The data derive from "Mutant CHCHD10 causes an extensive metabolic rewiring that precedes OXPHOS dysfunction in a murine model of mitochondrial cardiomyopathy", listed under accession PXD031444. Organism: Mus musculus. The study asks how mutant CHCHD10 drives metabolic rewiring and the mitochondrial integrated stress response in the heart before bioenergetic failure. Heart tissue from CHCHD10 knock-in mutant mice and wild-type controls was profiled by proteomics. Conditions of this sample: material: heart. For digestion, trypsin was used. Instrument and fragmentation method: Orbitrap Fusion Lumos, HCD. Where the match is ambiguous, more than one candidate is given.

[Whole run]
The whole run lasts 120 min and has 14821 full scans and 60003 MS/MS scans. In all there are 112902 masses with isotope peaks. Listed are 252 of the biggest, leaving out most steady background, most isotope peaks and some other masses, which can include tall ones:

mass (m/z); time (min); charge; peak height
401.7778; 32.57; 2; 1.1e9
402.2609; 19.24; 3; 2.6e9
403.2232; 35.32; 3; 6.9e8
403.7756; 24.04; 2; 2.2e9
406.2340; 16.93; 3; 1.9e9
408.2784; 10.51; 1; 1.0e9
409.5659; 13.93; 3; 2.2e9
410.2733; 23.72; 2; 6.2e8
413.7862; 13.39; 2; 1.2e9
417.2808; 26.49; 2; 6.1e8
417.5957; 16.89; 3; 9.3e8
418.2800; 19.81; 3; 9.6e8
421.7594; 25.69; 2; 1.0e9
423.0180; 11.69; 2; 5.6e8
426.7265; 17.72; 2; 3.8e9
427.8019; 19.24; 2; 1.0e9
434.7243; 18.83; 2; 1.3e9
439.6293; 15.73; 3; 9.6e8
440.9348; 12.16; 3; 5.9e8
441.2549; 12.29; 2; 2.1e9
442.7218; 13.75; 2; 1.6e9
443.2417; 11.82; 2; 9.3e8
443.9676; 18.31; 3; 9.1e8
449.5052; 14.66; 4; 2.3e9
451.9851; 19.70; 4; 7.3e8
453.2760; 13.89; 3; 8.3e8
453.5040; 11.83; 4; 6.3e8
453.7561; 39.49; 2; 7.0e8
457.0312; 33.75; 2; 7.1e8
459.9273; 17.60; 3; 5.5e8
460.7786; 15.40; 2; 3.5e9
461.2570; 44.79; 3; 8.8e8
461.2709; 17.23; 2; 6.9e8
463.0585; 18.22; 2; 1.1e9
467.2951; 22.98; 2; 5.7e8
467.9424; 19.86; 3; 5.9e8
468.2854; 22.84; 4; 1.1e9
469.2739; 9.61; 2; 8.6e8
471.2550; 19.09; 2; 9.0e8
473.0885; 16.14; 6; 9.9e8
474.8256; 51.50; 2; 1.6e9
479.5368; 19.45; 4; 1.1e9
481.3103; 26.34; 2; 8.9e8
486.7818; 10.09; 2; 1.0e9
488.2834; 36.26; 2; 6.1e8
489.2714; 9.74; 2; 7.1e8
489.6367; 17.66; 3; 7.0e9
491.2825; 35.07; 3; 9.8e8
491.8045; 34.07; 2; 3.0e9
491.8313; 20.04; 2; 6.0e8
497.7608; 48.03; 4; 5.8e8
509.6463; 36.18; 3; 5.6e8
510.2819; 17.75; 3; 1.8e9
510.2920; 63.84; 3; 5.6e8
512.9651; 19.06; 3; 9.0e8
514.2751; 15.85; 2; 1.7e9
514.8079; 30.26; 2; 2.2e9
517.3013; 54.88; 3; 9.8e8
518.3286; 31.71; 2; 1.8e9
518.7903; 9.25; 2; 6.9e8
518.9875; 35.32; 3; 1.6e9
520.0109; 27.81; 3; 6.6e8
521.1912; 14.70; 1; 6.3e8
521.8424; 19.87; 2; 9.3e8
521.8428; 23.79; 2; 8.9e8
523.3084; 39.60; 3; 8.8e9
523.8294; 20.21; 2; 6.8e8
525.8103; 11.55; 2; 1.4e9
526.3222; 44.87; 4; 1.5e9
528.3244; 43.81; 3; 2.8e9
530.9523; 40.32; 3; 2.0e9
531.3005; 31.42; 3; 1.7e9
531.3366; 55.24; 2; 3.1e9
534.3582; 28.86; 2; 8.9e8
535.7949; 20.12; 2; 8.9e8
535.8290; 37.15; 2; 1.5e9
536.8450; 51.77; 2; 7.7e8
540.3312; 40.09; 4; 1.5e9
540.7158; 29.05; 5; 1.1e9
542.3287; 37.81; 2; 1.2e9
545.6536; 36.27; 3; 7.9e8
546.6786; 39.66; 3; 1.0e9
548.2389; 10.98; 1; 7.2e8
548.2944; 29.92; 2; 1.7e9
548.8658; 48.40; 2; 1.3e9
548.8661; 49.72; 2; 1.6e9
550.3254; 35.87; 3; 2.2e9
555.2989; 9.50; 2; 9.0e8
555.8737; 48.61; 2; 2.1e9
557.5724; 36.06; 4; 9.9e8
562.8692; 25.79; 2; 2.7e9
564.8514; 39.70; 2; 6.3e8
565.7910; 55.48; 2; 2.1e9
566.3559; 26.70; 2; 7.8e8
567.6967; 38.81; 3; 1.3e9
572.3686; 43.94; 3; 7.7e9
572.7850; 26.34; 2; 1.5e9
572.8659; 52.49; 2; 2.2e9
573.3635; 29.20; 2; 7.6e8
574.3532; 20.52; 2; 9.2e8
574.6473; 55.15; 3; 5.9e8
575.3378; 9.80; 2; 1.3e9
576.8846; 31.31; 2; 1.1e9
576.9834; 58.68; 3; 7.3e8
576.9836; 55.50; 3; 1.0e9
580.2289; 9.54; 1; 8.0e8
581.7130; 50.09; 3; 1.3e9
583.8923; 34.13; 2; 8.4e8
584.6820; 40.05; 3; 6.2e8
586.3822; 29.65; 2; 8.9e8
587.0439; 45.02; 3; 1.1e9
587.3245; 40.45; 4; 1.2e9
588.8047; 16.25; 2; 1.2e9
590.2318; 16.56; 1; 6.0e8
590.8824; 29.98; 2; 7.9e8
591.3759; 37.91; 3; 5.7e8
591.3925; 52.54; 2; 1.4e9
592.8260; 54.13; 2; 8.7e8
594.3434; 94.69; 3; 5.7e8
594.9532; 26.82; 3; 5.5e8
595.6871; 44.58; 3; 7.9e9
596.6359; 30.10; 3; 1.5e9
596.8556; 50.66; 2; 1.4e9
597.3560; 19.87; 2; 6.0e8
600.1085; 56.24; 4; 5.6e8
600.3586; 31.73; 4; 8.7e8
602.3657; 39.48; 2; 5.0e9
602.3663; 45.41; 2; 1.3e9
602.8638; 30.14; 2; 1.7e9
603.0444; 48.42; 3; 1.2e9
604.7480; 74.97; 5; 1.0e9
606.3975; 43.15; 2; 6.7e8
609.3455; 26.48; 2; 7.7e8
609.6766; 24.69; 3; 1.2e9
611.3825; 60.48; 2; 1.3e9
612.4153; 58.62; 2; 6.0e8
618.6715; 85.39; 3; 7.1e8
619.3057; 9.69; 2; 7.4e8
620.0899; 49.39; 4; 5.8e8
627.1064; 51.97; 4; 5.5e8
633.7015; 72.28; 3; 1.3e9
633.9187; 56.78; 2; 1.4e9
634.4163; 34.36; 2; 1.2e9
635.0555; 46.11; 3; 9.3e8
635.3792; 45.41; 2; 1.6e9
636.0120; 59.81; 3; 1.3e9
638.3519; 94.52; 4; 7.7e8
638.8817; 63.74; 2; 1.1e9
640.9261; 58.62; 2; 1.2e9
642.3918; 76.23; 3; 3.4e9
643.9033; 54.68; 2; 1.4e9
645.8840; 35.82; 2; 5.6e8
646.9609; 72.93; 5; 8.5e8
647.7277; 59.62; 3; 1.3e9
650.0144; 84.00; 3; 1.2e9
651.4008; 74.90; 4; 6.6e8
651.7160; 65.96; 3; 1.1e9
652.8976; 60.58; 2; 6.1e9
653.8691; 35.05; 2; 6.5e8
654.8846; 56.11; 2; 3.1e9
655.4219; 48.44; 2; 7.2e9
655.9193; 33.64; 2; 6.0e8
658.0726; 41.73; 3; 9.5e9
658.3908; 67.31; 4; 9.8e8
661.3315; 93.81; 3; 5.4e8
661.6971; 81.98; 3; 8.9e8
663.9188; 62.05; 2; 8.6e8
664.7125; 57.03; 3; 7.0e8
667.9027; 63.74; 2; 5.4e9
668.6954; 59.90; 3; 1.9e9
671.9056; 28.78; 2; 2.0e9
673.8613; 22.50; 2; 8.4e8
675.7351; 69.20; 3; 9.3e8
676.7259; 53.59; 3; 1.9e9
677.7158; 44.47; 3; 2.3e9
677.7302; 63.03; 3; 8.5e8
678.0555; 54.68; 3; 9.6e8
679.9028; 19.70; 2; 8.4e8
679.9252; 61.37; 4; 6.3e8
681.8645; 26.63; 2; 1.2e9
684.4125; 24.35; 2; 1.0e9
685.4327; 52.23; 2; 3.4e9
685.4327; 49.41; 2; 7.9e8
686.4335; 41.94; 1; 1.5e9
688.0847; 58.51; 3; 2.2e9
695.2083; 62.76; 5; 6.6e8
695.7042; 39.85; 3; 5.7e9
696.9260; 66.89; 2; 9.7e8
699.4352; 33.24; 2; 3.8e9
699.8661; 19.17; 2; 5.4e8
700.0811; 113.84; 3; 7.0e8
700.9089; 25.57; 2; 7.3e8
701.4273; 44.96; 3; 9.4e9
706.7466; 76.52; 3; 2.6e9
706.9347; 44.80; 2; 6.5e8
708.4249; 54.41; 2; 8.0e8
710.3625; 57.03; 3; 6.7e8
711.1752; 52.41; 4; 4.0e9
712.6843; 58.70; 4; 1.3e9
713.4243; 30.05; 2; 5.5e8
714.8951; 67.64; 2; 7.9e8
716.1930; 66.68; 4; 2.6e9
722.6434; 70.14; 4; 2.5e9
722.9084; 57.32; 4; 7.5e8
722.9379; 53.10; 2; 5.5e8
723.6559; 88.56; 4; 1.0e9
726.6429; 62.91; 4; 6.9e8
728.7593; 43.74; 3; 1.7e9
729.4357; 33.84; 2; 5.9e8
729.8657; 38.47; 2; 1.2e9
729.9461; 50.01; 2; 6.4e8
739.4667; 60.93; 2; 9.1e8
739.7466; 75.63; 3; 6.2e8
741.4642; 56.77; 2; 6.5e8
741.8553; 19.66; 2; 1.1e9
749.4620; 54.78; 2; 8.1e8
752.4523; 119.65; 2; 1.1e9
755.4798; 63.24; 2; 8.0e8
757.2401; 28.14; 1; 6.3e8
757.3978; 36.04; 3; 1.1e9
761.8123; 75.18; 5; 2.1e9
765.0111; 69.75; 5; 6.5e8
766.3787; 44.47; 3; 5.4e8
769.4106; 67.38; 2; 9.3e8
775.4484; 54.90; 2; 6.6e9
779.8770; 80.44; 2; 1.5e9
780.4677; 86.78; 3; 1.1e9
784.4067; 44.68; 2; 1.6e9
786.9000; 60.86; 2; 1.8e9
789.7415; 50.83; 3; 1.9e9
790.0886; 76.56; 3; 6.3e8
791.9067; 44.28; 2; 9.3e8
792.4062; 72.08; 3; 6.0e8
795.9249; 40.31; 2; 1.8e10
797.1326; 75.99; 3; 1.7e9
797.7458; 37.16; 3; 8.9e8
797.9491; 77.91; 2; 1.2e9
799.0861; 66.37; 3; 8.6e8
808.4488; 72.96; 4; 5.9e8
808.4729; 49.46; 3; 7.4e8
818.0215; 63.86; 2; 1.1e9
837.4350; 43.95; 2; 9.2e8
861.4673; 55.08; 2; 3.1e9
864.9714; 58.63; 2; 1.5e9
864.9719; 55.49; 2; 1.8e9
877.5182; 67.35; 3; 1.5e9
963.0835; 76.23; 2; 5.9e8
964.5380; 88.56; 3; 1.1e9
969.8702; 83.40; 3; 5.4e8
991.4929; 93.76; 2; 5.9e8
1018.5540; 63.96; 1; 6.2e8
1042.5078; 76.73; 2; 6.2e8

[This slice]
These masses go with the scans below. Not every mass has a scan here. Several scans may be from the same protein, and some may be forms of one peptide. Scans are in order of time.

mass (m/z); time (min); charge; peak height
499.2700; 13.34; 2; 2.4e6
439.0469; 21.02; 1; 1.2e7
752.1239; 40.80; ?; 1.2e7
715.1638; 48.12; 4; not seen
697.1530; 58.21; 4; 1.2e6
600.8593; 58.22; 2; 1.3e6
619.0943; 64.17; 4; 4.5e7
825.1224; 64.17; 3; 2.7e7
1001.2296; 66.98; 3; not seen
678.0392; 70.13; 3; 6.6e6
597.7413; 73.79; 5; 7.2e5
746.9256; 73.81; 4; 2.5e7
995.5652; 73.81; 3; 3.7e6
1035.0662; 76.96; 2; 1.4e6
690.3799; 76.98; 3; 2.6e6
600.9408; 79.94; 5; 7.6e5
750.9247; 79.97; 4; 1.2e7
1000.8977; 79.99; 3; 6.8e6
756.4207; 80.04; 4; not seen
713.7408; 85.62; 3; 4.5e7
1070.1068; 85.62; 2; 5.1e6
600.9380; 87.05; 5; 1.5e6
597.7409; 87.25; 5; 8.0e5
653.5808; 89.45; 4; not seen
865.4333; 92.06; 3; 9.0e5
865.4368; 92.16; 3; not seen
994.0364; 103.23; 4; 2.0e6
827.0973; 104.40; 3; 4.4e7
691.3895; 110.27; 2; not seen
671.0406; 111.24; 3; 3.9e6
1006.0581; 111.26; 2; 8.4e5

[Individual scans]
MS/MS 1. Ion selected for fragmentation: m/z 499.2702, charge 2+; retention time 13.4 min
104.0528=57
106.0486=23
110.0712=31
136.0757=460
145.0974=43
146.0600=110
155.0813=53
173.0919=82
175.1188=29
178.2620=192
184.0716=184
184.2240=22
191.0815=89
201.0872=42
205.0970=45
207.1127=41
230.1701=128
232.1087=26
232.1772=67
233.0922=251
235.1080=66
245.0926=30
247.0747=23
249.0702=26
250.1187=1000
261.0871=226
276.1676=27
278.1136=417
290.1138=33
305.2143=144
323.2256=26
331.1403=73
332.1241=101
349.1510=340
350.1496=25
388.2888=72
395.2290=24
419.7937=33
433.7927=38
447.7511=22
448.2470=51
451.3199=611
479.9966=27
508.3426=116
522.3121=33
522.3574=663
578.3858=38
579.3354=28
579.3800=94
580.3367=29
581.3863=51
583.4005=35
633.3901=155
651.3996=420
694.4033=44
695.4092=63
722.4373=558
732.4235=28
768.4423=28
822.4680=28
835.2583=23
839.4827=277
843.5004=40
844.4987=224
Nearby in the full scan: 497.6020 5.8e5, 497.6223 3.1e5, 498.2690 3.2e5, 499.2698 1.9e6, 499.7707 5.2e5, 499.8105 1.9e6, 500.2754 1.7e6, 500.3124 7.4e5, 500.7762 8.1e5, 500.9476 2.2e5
Matches:
1. (ac)-MASSGAK(tmtpro) - good, 95%
Protein: Microtubule organization protein AKNA (Akna, Q80VW7)
Ions assigned: imm(M) = 104.05, b2 = 245.09, cleaved tag = 305.21, b3 = 332.12, y1 = 451.32, y2 = 522.36, y3 = 579.38

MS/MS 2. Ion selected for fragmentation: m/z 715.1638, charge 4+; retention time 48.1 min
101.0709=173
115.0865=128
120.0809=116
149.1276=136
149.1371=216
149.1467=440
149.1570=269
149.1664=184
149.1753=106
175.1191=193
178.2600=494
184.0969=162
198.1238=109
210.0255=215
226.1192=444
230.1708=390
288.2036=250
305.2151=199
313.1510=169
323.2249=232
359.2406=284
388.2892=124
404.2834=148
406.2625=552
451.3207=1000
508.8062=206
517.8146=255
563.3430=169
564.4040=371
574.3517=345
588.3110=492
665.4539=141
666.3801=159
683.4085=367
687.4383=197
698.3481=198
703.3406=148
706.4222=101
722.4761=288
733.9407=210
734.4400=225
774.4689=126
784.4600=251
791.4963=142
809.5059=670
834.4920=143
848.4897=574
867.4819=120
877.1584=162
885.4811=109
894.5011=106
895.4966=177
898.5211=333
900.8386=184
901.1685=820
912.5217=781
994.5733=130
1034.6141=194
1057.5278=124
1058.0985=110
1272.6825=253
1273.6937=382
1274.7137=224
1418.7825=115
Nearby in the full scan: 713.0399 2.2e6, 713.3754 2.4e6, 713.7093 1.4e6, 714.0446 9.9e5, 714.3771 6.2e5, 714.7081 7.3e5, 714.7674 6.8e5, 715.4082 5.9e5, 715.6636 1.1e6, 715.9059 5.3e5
Matches:
1. (tmtpro)-TPALSPQRPLTTQQPQSGTLK(tmtpro) - firm, 99%
Protein: Synapsin-2 (Syn2, Q64332)
Ions assigned: imm(Q) = 101.07, int(PQ-CO) = 198.12, int(PQ) = 226.12, cleaved tag = 305.22, int(SPQ) = 313.15, b1 = 406.26, y1 = 451.32, y7-H2O++ = 508.81, y7++ = 517.81, y2 = 564.40, b3 = 574.35, y3 = 665.45, b10++ = 683.41, b4 = 687.44, y4 = 722.48, b11++ = 733.94, b11++ iso1 = 734.44, b5 = 774.47, b12++ = 784.46, y5-H2O = 791.50, y5 = 809.51, b13++ = 848.49, b14++ = 912.52, y7 = 1034.61, y9-NH3 = 1273.69

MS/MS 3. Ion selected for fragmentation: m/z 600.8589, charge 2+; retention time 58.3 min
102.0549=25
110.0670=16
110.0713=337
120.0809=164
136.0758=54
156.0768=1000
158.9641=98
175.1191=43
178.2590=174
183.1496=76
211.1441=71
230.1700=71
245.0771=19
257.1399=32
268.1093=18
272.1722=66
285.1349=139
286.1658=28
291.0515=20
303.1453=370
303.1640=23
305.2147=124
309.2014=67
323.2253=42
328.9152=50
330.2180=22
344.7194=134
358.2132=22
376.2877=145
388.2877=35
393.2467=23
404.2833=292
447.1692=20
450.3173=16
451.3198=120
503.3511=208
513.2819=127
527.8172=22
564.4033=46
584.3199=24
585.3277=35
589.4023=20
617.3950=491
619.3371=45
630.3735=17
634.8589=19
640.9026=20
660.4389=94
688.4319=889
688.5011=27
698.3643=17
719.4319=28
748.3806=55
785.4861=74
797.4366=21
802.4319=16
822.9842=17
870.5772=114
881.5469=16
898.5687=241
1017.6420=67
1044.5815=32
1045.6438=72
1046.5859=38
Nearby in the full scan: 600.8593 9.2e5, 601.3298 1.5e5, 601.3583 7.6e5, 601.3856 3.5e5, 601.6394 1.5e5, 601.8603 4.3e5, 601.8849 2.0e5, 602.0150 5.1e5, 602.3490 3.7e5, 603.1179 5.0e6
Matches:
1. (tmtpro)-VVNAPIFH - firm, 99%
Protein: 2-oxoglutarate dehydrogenase complex component E1 (Ogdh, Q60597)
Ions assigned: imm(H) = 110.07, imm(F) = 120.08, y1 = 156.08, int(PI-CO) = 183.15, int(PI) = 211.14, y2-H2O = 285.13, y2 = 303.15, cleaved tag = 305.21, int(PIF) = 358.21, a1 = 376.29, b1 = 404.28, b2 = 503.35, y4 = 513.28, y5 = 584.32, a3 = 589.40, b3 = 617.40, a4 = 660.44, b4 = 688.43, y6 = 698.36, b5 = 785.49, y7 = 797.44, a6 = 870.58, b6-NH3 = 881.55, b6 = 898.57, a7 = 1017.64, b7 = 1045.64

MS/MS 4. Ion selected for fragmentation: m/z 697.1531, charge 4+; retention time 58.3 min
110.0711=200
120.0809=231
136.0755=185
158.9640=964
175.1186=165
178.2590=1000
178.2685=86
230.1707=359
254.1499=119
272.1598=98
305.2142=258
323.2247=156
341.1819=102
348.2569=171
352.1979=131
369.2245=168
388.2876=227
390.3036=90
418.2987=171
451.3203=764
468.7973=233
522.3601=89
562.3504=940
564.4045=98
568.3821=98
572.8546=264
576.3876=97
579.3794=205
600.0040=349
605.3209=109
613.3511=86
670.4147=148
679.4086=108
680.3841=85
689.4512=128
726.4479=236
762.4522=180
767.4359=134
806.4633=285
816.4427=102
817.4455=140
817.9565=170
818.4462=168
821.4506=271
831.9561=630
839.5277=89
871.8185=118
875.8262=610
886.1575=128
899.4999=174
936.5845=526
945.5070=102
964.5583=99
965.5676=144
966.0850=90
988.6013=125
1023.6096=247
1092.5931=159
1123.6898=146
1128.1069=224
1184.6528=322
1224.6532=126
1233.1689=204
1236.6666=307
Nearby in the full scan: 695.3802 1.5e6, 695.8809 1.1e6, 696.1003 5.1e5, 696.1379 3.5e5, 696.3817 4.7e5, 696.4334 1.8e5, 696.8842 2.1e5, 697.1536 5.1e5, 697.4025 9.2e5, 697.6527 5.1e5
Matches:
1. (tmtpro)-IIASLADRPYEEPPQK(tmtpro)PPR - firm, 99%
Protein: Ankyrin repeat and SAM domain-containing protein 1A (Anks1a, P59672)
Ions assigned: imm(Y) = 136.08, y1 = 175.12, int(IAS-H2O) = 254.15, int(IAS) = 272.16, cleaved tag = 305.21, y3-NH3 = 352.20, y3 = 369.22, a1 = 390.30, b1 = 418.30, y7++ = 562.35, b8++ = 572.85, y12+++ = 600.00, b4 = 689.45, b11++ = 767.44, b16+++ = 806.46, y11++ = 821.45, b12++ = 831.96, y12++ = 899.50, b7 = 988.60, y16++ = 1092.59, y7 = 1123.69, y17++ = 1128.11, y18++ = 1184.65

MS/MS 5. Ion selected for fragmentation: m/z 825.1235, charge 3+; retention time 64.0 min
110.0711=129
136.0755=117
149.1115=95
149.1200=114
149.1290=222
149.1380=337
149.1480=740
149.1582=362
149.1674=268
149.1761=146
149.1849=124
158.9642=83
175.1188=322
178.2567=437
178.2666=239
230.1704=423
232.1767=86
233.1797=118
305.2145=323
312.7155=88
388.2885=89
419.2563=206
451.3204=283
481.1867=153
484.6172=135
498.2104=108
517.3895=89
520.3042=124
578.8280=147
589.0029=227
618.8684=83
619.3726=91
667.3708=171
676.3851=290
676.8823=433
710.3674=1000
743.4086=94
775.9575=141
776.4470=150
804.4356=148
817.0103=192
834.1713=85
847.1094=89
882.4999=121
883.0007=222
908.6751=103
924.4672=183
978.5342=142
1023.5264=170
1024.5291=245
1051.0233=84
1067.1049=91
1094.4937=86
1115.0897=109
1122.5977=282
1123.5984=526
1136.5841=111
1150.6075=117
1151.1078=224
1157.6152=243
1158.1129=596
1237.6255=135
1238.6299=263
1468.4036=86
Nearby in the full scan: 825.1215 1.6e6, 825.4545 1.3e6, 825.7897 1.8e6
Matches:
1. (tmtpro)-NTFHK(tmtpro)DVVVDLVC(cam)YR - firm, 99%
Protein: 2-oxoglutarate dehydrogenase complex component E1 (Ogdh, Q60597)
Ions assigned: imm(H) = 110.07, imm(Y) = 136.08, y1 = 175.12, cleaved tag = 305.21, b1 = 419.26, y3-NH3 = 481.19, y3 = 498.21, b2 = 520.30, b5++ = 618.87, b5++ iso1 = 619.37, b3 = 667.37, b6++ = 676.39, b6++ iso1 = 676.88, y5 = 710.37, b4 = 804.44, b10++ = 882.50, b10++ iso1 = 883.00, y7 = 924.47, y8 = 1023.53, y9 = 1122.60, y10 = 1237.63

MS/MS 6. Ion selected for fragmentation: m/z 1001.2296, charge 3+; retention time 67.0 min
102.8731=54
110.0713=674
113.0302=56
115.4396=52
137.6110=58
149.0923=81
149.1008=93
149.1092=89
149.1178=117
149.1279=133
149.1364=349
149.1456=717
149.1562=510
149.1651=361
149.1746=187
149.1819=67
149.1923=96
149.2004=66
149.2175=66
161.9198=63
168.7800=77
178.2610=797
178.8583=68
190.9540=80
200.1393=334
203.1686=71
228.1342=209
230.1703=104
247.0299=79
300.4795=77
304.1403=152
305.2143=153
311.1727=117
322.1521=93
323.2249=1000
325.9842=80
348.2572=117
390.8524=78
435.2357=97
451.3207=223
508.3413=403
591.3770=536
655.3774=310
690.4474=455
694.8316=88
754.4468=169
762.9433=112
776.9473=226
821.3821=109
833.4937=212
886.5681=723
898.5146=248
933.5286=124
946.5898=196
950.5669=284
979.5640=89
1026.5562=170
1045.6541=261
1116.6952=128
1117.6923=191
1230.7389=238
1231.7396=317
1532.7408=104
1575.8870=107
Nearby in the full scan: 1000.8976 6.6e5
Matches:
1. (tmtpro)-NITLSLVANPSHLEAADPVVM(ox)GK(tmtpro) with an M+1 precursor - tentative, 40%
2. (tmtpro)-NITLSLVAN(deam)PSHLEAADPVVM(ox)GK(tmtpro) - speculative, 30%
Either deamidation, or the instrument picked a heavier isotope.
Protein: 2-oxoglutarate dehydrogenase complex component E1 (Ogdh, Q60597), if the peptide is right
Ions assigned (top candidate): imm(H) = 110.07, int(PSH-H2O) = 304.14, cleaved tag = 305.21, int(PSH) = 322.15, int(PSHL) = 435.24, y1 = 451.32, y2 = 508.34, y3-CH4SO = 591.38, y3 = 655.38, y4-CH4SO = 690.45, y4 = 754.45, y6-CH4SO = 886.57, b6 = 946.59, y6 = 950.57, parent-CH4SO+++ = 979.56, b7 = 1045.65, b8 = 1116.70, b8 iso1 = 1117.69, b9 = 1230.74, b9 iso1 = 1231.74

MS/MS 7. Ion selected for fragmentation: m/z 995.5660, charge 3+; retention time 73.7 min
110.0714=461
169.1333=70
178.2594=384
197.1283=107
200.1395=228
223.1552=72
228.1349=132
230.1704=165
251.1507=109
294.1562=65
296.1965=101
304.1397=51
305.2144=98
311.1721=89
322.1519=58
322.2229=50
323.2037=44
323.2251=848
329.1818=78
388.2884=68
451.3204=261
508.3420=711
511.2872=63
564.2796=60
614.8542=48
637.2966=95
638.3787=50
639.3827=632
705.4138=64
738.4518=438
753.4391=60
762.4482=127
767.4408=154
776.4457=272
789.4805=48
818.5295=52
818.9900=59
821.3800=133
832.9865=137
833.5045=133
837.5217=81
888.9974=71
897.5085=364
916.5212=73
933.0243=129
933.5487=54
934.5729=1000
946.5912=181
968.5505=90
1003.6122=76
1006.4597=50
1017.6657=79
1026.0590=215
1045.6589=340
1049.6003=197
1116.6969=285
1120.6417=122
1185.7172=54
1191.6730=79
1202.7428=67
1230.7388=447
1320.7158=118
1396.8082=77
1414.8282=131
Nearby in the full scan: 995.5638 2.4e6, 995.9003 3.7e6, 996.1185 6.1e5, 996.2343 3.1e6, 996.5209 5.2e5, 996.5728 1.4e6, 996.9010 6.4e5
Matches:
1. (tmtpro)-NITLSLVANPSHLEAADPVVMGK(tmtpro) - firm, 99%
Protein: 2-oxoglutarate dehydrogenase complex component E1 (Ogdh, Q60597)
Ions assigned: imm(H) = 110.07, int(PV-CO) = 169.13, int(PV) = 197.13, int(HL-CO) = 223.16, int(HL) = 251.15, int(PVV) = 296.20, int(PSH-H2O) = 304.14, cleaved tag = 305.21, int(PSH) = 322.15, y1 = 451.32, y2 = 508.34, int(PSHLE) = 564.28, y3 = 639.38, y4 = 738.45, b12-H2O++ = 767.44, b12++ = 776.45, b13++ = 832.99, b5 = 833.50, y5 = 837.52, b14-NH3++ = 889.00, b14++ = 897.51, b15++ = 933.02, y6 = 934.57, b6 = 946.59, b16++ = 968.55, a7 = 1017.67, b17++ = 1026.06, b7 = 1045.66, y7 = 1049.60, b8 = 1116.70, y8 = 1120.64, y9 = 1191.67, a9 = 1202.74, b9 = 1230.74, y10 = 1320.72, b11-H2O = 1396.81, b11 = 1414.83

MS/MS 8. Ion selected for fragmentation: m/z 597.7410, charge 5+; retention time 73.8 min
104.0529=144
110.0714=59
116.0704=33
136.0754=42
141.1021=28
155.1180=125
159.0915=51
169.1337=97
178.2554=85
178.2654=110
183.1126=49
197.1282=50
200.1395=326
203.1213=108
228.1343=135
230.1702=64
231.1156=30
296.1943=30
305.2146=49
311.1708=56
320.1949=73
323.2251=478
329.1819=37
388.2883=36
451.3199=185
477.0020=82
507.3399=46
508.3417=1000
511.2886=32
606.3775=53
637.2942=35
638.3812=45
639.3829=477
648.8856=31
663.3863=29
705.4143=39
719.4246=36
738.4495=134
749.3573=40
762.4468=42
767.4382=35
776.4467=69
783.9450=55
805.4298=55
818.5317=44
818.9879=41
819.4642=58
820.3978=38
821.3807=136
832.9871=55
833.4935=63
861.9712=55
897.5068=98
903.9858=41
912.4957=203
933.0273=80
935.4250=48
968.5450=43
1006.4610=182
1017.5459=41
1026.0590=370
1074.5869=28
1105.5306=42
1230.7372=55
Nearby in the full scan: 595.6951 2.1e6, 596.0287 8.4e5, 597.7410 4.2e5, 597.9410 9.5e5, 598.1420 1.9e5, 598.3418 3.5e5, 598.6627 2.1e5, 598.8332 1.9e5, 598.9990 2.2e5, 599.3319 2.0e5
Same neutral mass as scan 7, at another charge and at about the same time. The peaks in common include scan 7's b14++, b15++, b16++, b17++, y1, y2, y3 and y4.
Matches:
1. (tmtpro)-NITLSLVANPSHLEAADPVVMGK(tmtpro) - firm, 99%
Protein: 2-oxoglutarate dehydrogenase complex component E1 (Ogdh, Q60597)
Ions assigned: imm(M) = 104.05, imm(H) = 110.07, int(PV-CO) = 169.13, int(PV) = 197.13, int(VM-CO) = 203.12, int(VM) = 231.12, int(PVV) = 296.19, cleaved tag = 305.21, y3++ = 320.19, y1 = 451.32, y2 = 508.34, y3 = 639.38, y4 = 738.45, b12-H2O++ = 767.44, b12++ = 776.45, b13++ = 832.99, b13++ iso1 = 833.49, b14++ = 897.51, b15++ = 933.03, b16++ = 968.55, b17-NH3++ = 1017.55, b17++ = 1026.06, b18++ = 1074.59, b9 = 1230.74

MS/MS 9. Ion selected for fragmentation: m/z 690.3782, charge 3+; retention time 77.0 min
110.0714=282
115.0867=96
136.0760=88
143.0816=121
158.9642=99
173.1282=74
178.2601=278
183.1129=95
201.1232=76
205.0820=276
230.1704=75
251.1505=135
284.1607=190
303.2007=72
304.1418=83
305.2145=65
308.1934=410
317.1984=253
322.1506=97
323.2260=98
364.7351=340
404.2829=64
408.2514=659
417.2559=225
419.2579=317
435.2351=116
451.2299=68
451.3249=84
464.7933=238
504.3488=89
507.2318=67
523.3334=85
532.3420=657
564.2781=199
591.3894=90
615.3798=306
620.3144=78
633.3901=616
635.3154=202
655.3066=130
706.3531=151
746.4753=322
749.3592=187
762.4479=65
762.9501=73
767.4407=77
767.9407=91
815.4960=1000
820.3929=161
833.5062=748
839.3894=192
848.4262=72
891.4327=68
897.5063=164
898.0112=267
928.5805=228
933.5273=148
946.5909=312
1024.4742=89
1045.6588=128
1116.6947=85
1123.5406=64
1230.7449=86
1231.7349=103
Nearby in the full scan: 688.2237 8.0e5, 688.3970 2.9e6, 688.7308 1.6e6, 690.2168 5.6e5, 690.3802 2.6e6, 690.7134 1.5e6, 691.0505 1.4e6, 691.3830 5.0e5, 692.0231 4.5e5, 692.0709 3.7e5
Relative to scan 7, the neutral mass is about 915.56 Da lighter. Recurring here: that scan's b5, b6, b7, b8, b9 and b14++. Shifted by that mass: scan 7's y8 to 205.08 (y2 here).
Matches:
1. (tmtpro)-NITLSLVANPSHLEAAD - firm, 99%
Protein: 2-oxoglutarate dehydrogenase complex component E1 (Ogdh, Q60597)
Ions assigned: imm(H) = 110.07, int(AA-CO) = 115.09, int(AA) = 143.08, int(LS-CO) = 173.13, int(LS-H2O) = 183.11, int(LS) = 201.12, y2 = 205.08, int(HL) = 251.15, int(PSH-H2O) = 304.14, cleaved tag = 305.21, int(PSH) = 322.15, b1 = 419.26, int(PSHL) = 435.24, int(HLEA) = 451.23, a2 = 504.35, b2 = 532.34, int(PSHLE) = 564.28, b3-H2O = 615.38, b3 = 633.39, int(PSHLEA) = 635.32, y6 = 655.31, b4 = 746.48, b12-H2O++ = 767.44, b12-H2O++ iso1 = 767.94, b5-H2O = 815.50, b5 = 833.51, y8 = 839.39, b14++ = 897.51, b14++ iso1 = 898.01, b6-H2O = 928.58, b6 = 946.59, y10 = 1024.47, b7 = 1045.66, b8 = 1116.69, y11 = 1123.54, b9 = 1230.74

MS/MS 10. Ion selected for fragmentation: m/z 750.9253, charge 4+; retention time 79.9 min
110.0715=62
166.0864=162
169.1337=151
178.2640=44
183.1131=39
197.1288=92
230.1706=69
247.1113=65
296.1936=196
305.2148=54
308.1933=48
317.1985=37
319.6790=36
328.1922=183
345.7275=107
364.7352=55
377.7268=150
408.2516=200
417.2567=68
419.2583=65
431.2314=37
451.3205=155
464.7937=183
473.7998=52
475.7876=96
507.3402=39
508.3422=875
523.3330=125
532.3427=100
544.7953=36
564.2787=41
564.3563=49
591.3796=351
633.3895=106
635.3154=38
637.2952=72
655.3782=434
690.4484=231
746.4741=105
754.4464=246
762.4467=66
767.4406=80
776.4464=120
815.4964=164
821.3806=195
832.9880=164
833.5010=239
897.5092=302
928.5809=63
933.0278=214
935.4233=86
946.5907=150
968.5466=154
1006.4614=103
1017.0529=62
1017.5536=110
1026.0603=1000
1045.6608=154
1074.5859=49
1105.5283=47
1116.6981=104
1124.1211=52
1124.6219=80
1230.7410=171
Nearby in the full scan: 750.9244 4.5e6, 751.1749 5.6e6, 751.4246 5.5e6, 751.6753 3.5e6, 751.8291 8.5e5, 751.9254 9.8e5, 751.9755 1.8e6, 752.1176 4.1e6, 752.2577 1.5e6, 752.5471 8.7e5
Compared with scan 7, the neutral mass is about 16.00 Da heavier. Recurring here: that scan's b12++, b13++, b14++, b15++, b16++, b17++, y1 and y2. Shifted by that mass: that scan's y3 to 655.38, y4 to 754.45.
Matches:
1. (tmtpro)-NITLSLVANPSHLEAADPVVM(ox)GK(tmtpro) - firm, 99%
Protein: 2-oxoglutarate dehydrogenase complex component E1 (Ogdh, Q60597)
Ions assigned: imm(H) = 110.07, int(PV-CO) = 169.13, int(PV) = 197.13, int(VM(ox)) = 247.11, y3-CH4SO++ = 296.19, cleaved tag = 305.21, y3-NH3++ = 319.68, y3++ = 328.19, y4-CH4SO++ = 345.73, y4++ = 377.73, b1 = 419.26, y1 = 451.32, y6++ = 475.79, y2 = 508.34, b2 = 532.34, int(PSHLE) = 564.28, y3-CH4SO = 591.38, b3 = 633.39, int(PSHLEA) = 635.32, y3 = 655.38, y4-CH4SO = 690.45, b4 = 746.47, y4 = 754.45, b12-H2O++ = 767.44, b12++ = 776.45, b5-H2O = 815.50, b13++ = 832.99, b5 = 833.50, b14++ = 897.51, b6-H2O = 928.58, b15++ = 933.03, b6 = 946.59, b16++ = 968.55, b17-H2O++ = 1017.05, b17-NH3++ = 1017.55, b17++ = 1026.06, b7 = 1045.66, b18++ = 1074.59, b8 = 1116.70, b19++ = 1124.12, b19++ iso1 = 1124.62, b9 = 1230.74

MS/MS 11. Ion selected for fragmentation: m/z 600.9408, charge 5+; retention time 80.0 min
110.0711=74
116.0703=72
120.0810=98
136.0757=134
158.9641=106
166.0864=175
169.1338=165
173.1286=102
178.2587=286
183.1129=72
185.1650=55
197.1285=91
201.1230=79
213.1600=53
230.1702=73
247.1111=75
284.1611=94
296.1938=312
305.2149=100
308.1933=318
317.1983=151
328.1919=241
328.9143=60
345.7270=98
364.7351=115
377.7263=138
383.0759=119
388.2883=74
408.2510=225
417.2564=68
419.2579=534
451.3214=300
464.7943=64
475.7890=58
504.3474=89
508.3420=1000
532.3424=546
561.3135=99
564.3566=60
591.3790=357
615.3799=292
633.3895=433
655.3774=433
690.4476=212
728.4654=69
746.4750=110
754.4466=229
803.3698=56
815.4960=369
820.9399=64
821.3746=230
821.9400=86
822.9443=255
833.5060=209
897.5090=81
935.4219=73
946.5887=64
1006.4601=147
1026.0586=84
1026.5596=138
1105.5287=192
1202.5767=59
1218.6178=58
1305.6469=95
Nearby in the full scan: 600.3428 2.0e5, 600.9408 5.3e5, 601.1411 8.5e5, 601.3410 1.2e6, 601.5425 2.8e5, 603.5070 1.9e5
Same neutral mass as scan 10, in a different charge state and at about the same time. The peaks in common include that scan's b17++, y1, y2, y3, y3++, y4, y4++ and y6++.
Matches:
1. (tmtpro)-NITLSLVANPSHLEAADPVVM(ox)GK(tmtpro) - firm, 99%
Protein: 2-oxoglutarate dehydrogenase complex component E1 (Ogdh, Q60597)
Ions assigned: imm(H) = 110.07, int(PV-CO) = 169.13, int(LS-CO) = 173.13, int(LS-H2O) = 183.11, int(LV-CO) = 185.17, int(PV) = 197.13, int(LS) = 201.12, int(LV) = 213.16, int(VM(ox)) = 247.11, y3-CH4SO++ = 296.19, cleaved tag = 305.21, y3++ = 328.19, y4-CH4SO++ = 345.73, y4++ = 377.73, b1 = 419.26, y1 = 451.32, y6++ = 475.79, a2 = 504.35, y2 = 508.34, b2 = 532.34, y3-CH4SO = 591.38, b3-H2O = 615.38, b3 = 633.39, y3 = 655.38, y4-CH4SO = 690.45, b4-H2O = 728.47, b4 = 746.48, y4 = 754.45, b5-H2O = 815.50, b5 = 833.51, b14++ = 897.51, b6 = 946.59, b17++ = 1026.06, b17++ iso1 = 1026.56

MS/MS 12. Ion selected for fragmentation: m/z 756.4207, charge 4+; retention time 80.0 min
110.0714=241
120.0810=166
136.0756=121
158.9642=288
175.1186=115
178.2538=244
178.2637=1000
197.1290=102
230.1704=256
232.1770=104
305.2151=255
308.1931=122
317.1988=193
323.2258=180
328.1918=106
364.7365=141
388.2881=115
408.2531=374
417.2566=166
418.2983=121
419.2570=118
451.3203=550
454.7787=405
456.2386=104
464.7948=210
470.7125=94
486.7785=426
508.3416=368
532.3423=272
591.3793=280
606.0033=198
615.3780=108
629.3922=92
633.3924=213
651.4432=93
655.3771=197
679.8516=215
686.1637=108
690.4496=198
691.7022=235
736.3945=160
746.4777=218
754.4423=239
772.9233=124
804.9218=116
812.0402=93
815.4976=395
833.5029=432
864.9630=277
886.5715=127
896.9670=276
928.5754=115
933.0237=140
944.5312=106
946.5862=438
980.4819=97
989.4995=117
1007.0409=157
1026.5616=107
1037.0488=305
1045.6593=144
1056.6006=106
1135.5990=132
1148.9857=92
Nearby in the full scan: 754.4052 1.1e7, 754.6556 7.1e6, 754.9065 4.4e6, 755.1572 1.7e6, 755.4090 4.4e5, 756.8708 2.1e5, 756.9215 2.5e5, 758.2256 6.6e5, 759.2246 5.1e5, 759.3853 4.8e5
Compared with scan 10, the neutral mass is about 21.98 Da heavier. The peaks in common include that scan's b6, b7, b15++, y1, y2, y3, y3++ and y4. Shifted by that mass, divided by the ion's charge: that scan's b17++ to 1037.05.
Matches:
1. (tmtpro)-NITLSLVANPSHLEAADPVVM(ox)GK(tmtpro) with a sodium ion in place of a proton (+21.982 Da); the site is not settled - good, 90%
Protein: 2-oxoglutarate dehydrogenase complex component E1 (Ogdh, Q60597)
Ions assigned: imm(H) = 110.07, int(PV) = 197.13, cleaved tag = 305.22, y3++ = 328.19, b1 = 419.26, y1 = 451.32, y2 = 508.34, b2 = 532.34, y3-CH4SO = 591.38, b3-H2O = 615.38, b3 = 633.39, y3 = 655.38, y10++ = 679.85, y4-CH4SO = 690.45, y11++ = 736.39, b4 = 746.48, y4 = 754.44, y12-CH4SO++ = 772.92, y12++ = 804.92, b5-H2O = 815.50, b5 = 833.50, y14-CH4SO++ = 864.96, y6-CH4SO = 886.57, y14++ = 896.97, b6-H2O = 928.58, b15++ = 933.02, b6 = 946.59, y16++ = 989.50, b17++ = 1037.05, b7 = 1045.66

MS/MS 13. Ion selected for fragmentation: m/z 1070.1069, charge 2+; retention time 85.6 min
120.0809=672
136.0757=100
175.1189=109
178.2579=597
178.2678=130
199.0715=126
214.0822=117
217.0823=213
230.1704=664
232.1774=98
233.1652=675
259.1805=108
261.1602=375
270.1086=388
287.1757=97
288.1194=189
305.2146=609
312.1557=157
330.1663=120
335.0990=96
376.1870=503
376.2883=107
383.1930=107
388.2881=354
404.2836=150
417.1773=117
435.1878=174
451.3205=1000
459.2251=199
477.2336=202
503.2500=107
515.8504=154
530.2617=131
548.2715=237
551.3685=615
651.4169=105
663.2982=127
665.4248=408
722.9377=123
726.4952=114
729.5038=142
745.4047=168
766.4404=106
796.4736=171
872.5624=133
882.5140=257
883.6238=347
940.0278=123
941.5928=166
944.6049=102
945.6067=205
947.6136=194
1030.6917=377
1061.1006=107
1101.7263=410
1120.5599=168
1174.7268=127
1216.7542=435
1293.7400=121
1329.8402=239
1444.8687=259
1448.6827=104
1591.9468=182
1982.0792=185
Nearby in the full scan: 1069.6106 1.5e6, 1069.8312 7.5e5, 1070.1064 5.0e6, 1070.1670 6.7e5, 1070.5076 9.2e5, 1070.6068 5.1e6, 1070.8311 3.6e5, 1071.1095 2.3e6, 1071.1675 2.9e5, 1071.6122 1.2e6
Matches:
1. FLDTAFDLDAFK(tmtpro)K(tmtpro) - firm, 99%
Protein: 2-oxoglutarate dehydrogenase complex component E1 (Ogdh, Q60597)
Ions assigned: imm(F) = 120.08, int(DT-H2O) = 199.07, int(DT) = 217.08, a2 = 233.17, b2 = 261.16, int(DTA-H2O) = 270.11, int(DTA) = 288.12, cleaved tag = 305.21, int(LDT-H2O) = 312.16, int(LDT) = 330.17, b3 = 376.19, int(DTAF) = 435.19, y1 = 451.32, b4-H2O = 459.23, b4 = 477.23, b5-H2O = 530.26, b5 = 548.27, int(AFK(tmtpro)) = 651.42, y6++ = 665.42, y7++ = 722.94, int(DAFK(tmtpro)) = 766.44, y8++ = 796.47, y10++ = 882.51, y2 = 883.62, y11++ = 940.03, y3 = 1030.69, parent-H2O++ = 1061.10, y4 = 1101.73, y5 = 1216.75, y6 = 1329.84, y7 = 1444.87, y8 = 1591.95

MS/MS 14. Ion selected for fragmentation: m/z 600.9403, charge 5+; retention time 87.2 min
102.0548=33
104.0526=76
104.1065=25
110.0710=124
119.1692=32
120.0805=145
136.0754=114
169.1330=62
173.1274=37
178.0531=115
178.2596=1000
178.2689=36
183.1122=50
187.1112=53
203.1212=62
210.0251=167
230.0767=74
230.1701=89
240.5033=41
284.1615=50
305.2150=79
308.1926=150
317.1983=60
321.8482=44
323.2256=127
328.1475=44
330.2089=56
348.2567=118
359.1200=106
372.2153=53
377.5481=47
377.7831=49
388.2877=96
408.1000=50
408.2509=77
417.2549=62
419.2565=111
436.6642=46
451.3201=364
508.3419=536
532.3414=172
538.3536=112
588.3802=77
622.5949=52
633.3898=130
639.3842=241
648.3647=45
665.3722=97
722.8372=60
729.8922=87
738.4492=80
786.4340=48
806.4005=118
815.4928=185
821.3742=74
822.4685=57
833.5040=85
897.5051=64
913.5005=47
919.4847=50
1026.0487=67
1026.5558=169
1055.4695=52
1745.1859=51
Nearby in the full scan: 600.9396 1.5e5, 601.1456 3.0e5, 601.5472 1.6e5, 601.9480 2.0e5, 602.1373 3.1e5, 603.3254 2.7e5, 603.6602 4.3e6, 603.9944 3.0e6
Same precursor as scan 11, but 7 min later. A modification may sit on another residue here, which would move the fragments between the two sites. Shared peaks include scan 11's b1, b2, b3, b5, b14++, b17++, y1 and y2.
Matches:
1. (tmtpro)-NITLSLVANPSHLEAADP(ox)VVMGK(tmtpro) - tentative, 55%
2. (tmtpro)-NITLSLVANPSHLEAADPVVM(ox)GK(tmtpro) - speculative, 20%
3. (tmtpro)-NITLSLVANPSH(ox)LEAADPVVMGK(tmtpro) - speculative, 5%
The peaks do not settle the modification site.
Protein: 2-oxoglutarate dehydrogenase complex component E1 (Ogdh, Q60597)
Ions assigned (top candidate): imm(E) = 102.05, imm(M) = 104.05, imm(H) = 110.07, cleaved tag = 305.22, int(DP(ox)V) = 328.15, b1 = 419.26, y1 = 451.32, y2 = 508.34, b2 = 532.34, b3 = 633.39, y3 = 639.38, y4 = 738.45, b5-H2O = 815.49, b5 = 833.50, b14++ = 897.51, b17++ = 1026.05

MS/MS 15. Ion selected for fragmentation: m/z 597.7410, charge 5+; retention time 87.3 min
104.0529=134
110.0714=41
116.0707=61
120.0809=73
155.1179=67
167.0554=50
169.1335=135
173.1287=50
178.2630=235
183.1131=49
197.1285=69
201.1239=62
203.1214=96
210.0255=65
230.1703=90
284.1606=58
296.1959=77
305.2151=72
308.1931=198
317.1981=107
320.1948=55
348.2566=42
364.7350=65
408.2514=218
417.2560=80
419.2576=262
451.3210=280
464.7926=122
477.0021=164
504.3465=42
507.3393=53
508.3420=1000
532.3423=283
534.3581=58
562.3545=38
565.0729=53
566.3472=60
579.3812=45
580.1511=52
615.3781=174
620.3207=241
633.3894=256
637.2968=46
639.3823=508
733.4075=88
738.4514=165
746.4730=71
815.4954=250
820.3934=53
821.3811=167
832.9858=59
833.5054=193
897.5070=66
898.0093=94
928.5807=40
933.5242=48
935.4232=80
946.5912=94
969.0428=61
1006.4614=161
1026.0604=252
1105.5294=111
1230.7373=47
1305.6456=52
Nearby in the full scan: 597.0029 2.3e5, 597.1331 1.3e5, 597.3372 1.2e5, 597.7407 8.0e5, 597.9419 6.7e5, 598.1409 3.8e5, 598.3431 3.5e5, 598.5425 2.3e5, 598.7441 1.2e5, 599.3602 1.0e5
Same precursor as scan 8, but 13 min later. Shared peaks include that scan's b13++, b14++, b17++, y1, y2, y3, y3++ and y4.
Matches:
1. (tmtpro)-NITLSLVANPSHLEAADPVVMGK(tmtpro) - firm, 99%
Protein: 2-oxoglutarate dehydrogenase complex component E1 (Ogdh, Q60597)
Ions assigned: imm(M) = 104.05, imm(H) = 110.07, int(PV-CO) = 169.13, int(LS-CO) = 173.13, int(LS-H2O) = 183.11, int(PV) = 197.13, int(LS) = 201.12, int(PVV) = 296.20, cleaved tag = 305.22, y3++ = 320.19, b1 = 419.26, y1 = 451.32, a2 = 504.35, y2 = 508.34, b2 = 532.34, b3-H2O = 615.38, b3 = 633.39, y3 = 639.38, y4 = 738.45, b4 = 746.47, b5-H2O = 815.50, b13++ = 832.99, b5 = 833.51, b14++ = 897.51, b14++ iso1 = 898.01, b6-H2O = 928.58, b6 = 946.59, b17++ = 1026.06, b9 = 1230.74

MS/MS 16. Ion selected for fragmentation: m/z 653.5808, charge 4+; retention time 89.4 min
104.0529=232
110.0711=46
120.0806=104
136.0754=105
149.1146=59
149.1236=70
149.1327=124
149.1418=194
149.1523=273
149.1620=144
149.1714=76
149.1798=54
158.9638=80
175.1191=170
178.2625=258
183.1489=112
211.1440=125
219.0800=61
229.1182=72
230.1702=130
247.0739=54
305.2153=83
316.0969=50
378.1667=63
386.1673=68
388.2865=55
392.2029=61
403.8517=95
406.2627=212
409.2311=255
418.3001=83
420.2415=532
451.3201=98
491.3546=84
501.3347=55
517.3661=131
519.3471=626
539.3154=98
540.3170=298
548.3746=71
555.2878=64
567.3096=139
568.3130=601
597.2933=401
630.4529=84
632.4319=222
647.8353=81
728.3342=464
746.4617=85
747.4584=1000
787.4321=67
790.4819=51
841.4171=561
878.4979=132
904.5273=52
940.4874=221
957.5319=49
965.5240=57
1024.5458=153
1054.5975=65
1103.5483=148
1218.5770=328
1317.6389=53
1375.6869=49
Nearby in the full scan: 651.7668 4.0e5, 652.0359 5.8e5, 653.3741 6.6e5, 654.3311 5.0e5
Matches:
1. (tmtpro)-TIIDMSSANGVDYVIMGMPHR - firm, 99%
Protein: 2-oxoglutarate dehydrogenase complex component E1 (Ogdh, Q60597)
Ions assigned: imm(M) = 104.05, imm(H) = 110.07, imm(Y) = 136.08, y1 = 175.12, int(MS) = 219.08, int(ID) = 229.12, int(DM) = 247.07, cleaved tag = 305.22, int(VDY) = 378.17, int(NGVD) = 386.17, y3-NH3 = 392.20, b1 = 406.26, y3 = 409.23, a2 = 491.35, b2-H2O = 501.33, b2 = 519.35, y5 = 597.29, b3 = 632.43, y6 = 728.33, b4 = 747.46, y7 = 841.42, b5 = 878.50, y8 = 940.49, b6 = 965.52, y9 = 1103.55, y10 = 1218.58, y11 = 1317.64

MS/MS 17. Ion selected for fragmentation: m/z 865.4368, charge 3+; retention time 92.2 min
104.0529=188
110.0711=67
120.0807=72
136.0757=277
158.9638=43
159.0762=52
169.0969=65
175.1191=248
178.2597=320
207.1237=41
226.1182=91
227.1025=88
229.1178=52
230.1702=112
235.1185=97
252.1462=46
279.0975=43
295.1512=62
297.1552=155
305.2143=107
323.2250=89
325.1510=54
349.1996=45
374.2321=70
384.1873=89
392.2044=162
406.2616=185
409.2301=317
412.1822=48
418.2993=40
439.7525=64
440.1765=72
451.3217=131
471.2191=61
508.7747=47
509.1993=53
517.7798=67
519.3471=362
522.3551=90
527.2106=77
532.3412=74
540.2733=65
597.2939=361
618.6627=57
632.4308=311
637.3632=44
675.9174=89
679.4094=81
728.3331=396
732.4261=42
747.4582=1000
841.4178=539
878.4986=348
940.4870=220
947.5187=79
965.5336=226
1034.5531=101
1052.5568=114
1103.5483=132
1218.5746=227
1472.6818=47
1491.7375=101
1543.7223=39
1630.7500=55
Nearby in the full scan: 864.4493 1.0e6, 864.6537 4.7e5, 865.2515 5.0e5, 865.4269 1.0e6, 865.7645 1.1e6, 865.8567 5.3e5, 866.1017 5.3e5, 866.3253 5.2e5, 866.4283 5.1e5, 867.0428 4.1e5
Matches:
1. (tmtpro)-TIIDMSSAN(-nh3)GVDYVIMGMPHR - speculative, 35%
Protein: 2-oxoglutarate dehydrogenase complex component E1 (Ogdh, Q60597), if the peptide is right
Ions assigned: imm(M) = 104.05, imm(H) = 110.07, imm(Y) = 136.08, int(SA) = 159.08, y1 = 175.12, int(PH-CO) = 207.12, int(ID) = 229.12, int(PH) = 235.12, int(DY) = 279.10, y2-NH3 = 295.15, cleaved tag = 305.21, int(AN(-nh3)GV) = 325.15, y3-NH3 = 392.20, b1 = 406.26, y3 = 409.23, b2 = 519.35, y4 = 540.27, y5 = 597.29, b3 = 632.43, y6 = 728.33, b4 = 747.46, y7 = 841.42, b5 = 878.50, y8 = 940.49, b6-H2O = 947.52, b6 = 965.53, b7-H2O = 1034.55, b7 = 1052.56, y9 = 1103.55, y10 = 1218.57, b12 = 1491.74

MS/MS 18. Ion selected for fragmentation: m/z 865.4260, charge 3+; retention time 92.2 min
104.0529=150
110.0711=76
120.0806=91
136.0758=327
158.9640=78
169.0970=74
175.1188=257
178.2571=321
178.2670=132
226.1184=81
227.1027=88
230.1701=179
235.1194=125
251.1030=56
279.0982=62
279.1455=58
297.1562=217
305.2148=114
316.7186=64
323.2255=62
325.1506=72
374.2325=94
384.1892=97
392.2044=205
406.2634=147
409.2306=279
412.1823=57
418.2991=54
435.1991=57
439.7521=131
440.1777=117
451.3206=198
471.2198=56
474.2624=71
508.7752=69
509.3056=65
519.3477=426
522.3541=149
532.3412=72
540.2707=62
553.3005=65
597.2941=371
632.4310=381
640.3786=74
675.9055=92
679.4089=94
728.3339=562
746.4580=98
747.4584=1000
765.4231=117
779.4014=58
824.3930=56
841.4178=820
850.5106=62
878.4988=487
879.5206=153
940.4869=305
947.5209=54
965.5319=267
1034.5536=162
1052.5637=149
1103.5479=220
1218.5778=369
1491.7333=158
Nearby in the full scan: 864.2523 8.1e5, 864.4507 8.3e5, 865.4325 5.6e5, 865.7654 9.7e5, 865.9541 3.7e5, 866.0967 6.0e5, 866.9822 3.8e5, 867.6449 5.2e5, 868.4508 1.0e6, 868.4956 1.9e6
Matches:
1. (tmtpro)-TIIDMSSAN(-nh3)GVDYVIMGMPHR - speculative, 35%
Protein: 2-oxoglutarate dehydrogenase complex component E1 (Ogdh, Q60597), if the peptide is right
Ions assigned: imm(M) = 104.05, imm(H) = 110.07, imm(Y) = 136.08, y1 = 175.12, int(PH) = 235.12, int(DY-CO) = 251.10, int(DY) = 279.10, cleaved tag = 305.21, int(AN(-nh3)GV) = 325.15, y3-NH3 = 392.20, b1 = 406.26, y3 = 409.23, b2 = 519.35, y4 = 540.27, y5 = 597.29, b3 = 632.43, y6 = 728.33, b4 = 747.46, y7-NH3 = 824.39, y7 = 841.42, b5 = 878.50, y8 = 940.49, b6-H2O = 947.52, b6 = 965.53, b7-H2O = 1034.55, b7 = 1052.56, y9 = 1103.55, y10 = 1218.58, b12 = 1491.73

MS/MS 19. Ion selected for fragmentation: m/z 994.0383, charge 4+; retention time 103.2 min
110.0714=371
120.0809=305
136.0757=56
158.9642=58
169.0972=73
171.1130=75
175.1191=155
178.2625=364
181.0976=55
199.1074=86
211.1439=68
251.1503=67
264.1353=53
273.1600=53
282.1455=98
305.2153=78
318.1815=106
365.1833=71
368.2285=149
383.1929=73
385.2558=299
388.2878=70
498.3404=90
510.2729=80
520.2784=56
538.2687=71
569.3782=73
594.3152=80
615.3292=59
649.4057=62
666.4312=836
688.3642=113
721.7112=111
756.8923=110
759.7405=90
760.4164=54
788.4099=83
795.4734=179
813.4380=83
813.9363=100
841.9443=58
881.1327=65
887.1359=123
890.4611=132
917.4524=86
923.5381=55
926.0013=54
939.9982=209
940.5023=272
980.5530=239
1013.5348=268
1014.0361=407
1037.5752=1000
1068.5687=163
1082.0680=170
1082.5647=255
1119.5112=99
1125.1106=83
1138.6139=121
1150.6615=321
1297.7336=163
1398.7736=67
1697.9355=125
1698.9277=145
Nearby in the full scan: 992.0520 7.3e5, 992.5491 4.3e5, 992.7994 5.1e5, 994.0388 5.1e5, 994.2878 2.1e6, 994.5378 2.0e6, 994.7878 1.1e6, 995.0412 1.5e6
Matches:
1. LGFYGLHESDLDK(tmtpro)VFHLPTTTFIGGQEPALPLR - firm, 99%
Protein: 2-oxoglutarate dehydrogenase complex component E1 (Ogdh, Q60597)
Ions assigned: imm(H) = 110.07, imm(F) = 120.08, imm(Y) = 136.08, int(PA) = 169.10, b2 = 171.11, y1 = 175.12, int(PT-H2O) = 181.10, int(PT) = 199.11, int(LP) = 211.14, int(LH) = 251.15, cleaved tag = 305.22, b3 = 318.18, y3-NH3 = 368.23, y3 = 385.26, y4 = 498.34, a5 = 510.27, b5 = 538.27, y5 = 569.38, y6-NH3 = 649.41, y6 = 666.43, b16+++ = 721.71, a7 = 760.42, b7 = 788.41, y7 = 795.47, b13++ = 890.46, b8 = 917.45, y8 = 923.54, b14++ = 940.00, b14++ iso1 = 940.50, y9 = 980.55, b15++ = 1013.53, b15++ iso1 = 1014.04, y10 = 1037.58, b16++ = 1082.07, b16++ iso1 = 1082.56, b10 = 1119.51, b17++ = 1138.61, y11 = 1150.66, y12 = 1297.73, y13 = 1398.77, y16 = 1697.94, y16 iso1 = 1698.93

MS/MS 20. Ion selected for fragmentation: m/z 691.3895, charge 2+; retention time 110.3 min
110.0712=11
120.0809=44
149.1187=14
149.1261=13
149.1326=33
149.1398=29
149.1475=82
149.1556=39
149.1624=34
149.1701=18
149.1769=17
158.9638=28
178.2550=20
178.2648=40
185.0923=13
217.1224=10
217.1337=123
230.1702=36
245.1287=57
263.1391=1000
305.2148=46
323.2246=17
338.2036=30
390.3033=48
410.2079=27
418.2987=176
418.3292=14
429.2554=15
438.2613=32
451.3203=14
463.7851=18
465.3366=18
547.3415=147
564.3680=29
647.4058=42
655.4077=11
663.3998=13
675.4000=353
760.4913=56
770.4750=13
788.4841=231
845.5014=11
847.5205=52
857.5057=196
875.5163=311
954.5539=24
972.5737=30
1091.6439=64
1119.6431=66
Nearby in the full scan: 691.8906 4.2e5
Matches:
1. (tmtpro)-LEQISPFPF - tentative, 50%
2. (tmtpro)-IEQLSPFPF - tentative, 50%
I/L variants: identical fragment masses.
Protein: 2-oxoglutarate dehydrogenase complex component E1 (Ogdh, Q60597)
Ions assigned (top candidate): imm(F) = 120.08, int(SP) = 185.09, y2-H2O = 245.13, y2 = 263.14, cleaved tag = 305.21, a1 = 390.30, y3 = 410.21, b1 = 418.30, b2 = 547.34, a3 = 647.41, b3 = 675.40, a4 = 760.49, b4-H2O = 770.48, b4 = 788.48, a5 = 847.52, b5-H2O = 857.51, b5 = 875.52, b6-H2O = 954.55, b6 = 972.57, a7 = 1091.64, b7 = 1119.64

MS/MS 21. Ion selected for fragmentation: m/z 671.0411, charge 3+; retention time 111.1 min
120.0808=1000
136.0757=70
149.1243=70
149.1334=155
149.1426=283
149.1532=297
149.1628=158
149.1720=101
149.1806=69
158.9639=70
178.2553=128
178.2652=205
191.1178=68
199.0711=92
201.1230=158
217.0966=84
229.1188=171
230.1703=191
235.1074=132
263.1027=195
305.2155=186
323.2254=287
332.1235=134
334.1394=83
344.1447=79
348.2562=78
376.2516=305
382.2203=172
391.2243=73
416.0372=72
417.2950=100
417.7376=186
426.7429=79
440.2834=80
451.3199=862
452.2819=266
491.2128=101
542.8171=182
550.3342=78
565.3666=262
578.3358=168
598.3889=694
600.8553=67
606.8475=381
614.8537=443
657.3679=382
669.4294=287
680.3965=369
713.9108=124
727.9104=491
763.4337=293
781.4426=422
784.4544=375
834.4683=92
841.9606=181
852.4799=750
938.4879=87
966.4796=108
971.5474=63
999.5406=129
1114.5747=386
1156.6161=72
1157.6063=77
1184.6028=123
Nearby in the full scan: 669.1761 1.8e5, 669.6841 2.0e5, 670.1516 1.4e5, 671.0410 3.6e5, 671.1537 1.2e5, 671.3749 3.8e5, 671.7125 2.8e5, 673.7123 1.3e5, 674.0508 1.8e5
Matches:
1. (tmtpro)-FLDTAFDLDAFK(tmtpro) - firm, 99%
Protein: 2-oxoglutarate dehydrogenase complex component E1 (Ogdh, Q60597)
Ions assigned: imm(F) = 120.08, int(LD-CO) = 201.12, int(LD) = 229.12, int(FD-CO) = 235.11, int(FD) = 263.10, cleaved tag = 305.22, int(AFD) = 334.14, int(DLD) = 344.14, y1 = 451.32, b1 = 452.28, int(FDLD) = 491.21, b2 = 565.37, y2 = 598.39, y3 = 669.43, b3 = 680.40, b4-H2O = 763.43, b4 = 781.44, y4 = 784.45, b5-H2O = 834.47, b5 = 852.48, a6 = 971.55, b6 = 999.54, b7 = 1114.57

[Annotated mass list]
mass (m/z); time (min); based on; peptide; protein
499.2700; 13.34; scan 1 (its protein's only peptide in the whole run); (ac)-MASSGAK(tmtpro); Akna (rests on one peptide)
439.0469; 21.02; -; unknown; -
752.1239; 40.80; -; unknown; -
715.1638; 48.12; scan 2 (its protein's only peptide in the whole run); (tmtpro)-TPALSPQRPLTTQQPQSGTLK(tmtpro); Syn2 (rests on one peptide)
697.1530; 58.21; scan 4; (tmtpro)-IIASLADRPYEEPPQK(tmtpro)PPR; Anks1a
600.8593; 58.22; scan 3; (tmtpro)-VVNAPIFH; Ogdh
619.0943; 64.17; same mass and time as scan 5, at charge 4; (tmtpro)-NTFHK(tmtpro)DVVVDLVC(cam)YR; Ogdh
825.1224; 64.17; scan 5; (tmtpro)-NTFHK(tmtpro)DVVVDLVC(cam)YR; Ogdh
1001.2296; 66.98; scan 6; (tmtpro)-NITLSLVANPSHLEAADPVVM(ox)GK(tmtpro) with an M+1 precursor (only a guess); Ogdh, if the peptide is right
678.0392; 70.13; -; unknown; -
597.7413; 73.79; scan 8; (tmtpro)-NITLSLVANPSHLEAADPVVMGK(tmtpro); Ogdh
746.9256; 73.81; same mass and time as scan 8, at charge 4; (tmtpro)-NITLSLVANPSHLEAADPVVMGK(tmtpro); Ogdh
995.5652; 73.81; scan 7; (tmtpro)-NITLSLVANPSHLEAADPVVMGK(tmtpro); Ogdh
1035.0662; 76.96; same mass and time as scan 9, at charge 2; (tmtpro)-NITLSLVANPSHLEAAD; Ogdh
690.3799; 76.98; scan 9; (tmtpro)-NITLSLVANPSHLEAAD; Ogdh
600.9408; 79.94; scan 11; (tmtpro)-NITLSLVANPSHLEAADPVVM(ox)GK(tmtpro); Ogdh
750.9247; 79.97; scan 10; (tmtpro)-NITLSLVANPSHLEAADPVVM(ox)GK(tmtpro); Ogdh
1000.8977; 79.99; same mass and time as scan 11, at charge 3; (tmtpro)-NITLSLVANPSHLEAADPVVM(ox)GK(tmtpro); Ogdh
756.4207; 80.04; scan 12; (tmtpro)-NITLSLVANPSHLEAADPVVM(ox)GK(tmtpro) plus a sodium ion in place of a proton (+21.982 Da), site not determined; Ogdh
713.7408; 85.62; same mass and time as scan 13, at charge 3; FLDTAFDLDAFK(tmtpro)K(tmtpro); Ogdh
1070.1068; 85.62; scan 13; FLDTAFDLDAFK(tmtpro)K(tmtpro); Ogdh
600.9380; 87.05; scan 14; (tmtpro)-NITLSLVANPSHLEAADP(ox)VVMGK(tmtpro) (site uncertain); Ogdh
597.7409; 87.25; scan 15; (tmtpro)-NITLSLVANPSHLEAADPVVMGK(tmtpro); Ogdh
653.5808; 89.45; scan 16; (tmtpro)-TIIDMSSANGVDYVIMGMPHR; Ogdh
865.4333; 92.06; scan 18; (tmtpro)-TIIDMSSAN(-nh3)GVDYVIMGMPHR (only a guess); Ogdh, if the peptide is right
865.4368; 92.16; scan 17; (tmtpro)-TIIDMSSAN(-nh3)GVDYVIMGMPHR (only a guess); Ogdh, if the peptide is right
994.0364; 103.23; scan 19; LGFYGLHESDLDK(tmtpro)VFHLPTTTFIGGQEPALPLR; Ogdh
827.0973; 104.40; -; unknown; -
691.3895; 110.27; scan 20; (tmtpro)-LEQISPFPF (I or L uncertain); Ogdh
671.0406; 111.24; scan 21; (tmtpro)-FLDTAFDLDAFK(tmtpro); Ogdh
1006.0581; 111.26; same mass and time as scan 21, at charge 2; (tmtpro)-FLDTAFDLDAFK(tmtpro); Ogdh

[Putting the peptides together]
- Scans 3, 5, 7, 8, 9, 10, 11, 12, 13, 14, 15, 16, 19, 20 and 21: 9 peptides of 2-oxoglutarate dehydrogenase complex component E1 (Ogdh, Q60597). These scans cover residues 172-204, 292-312, 365-387, 467-474, 495-509, 930-938 and 1009-1021 of its 1023 residues. Scans 6, 17 and 18 may belong here too.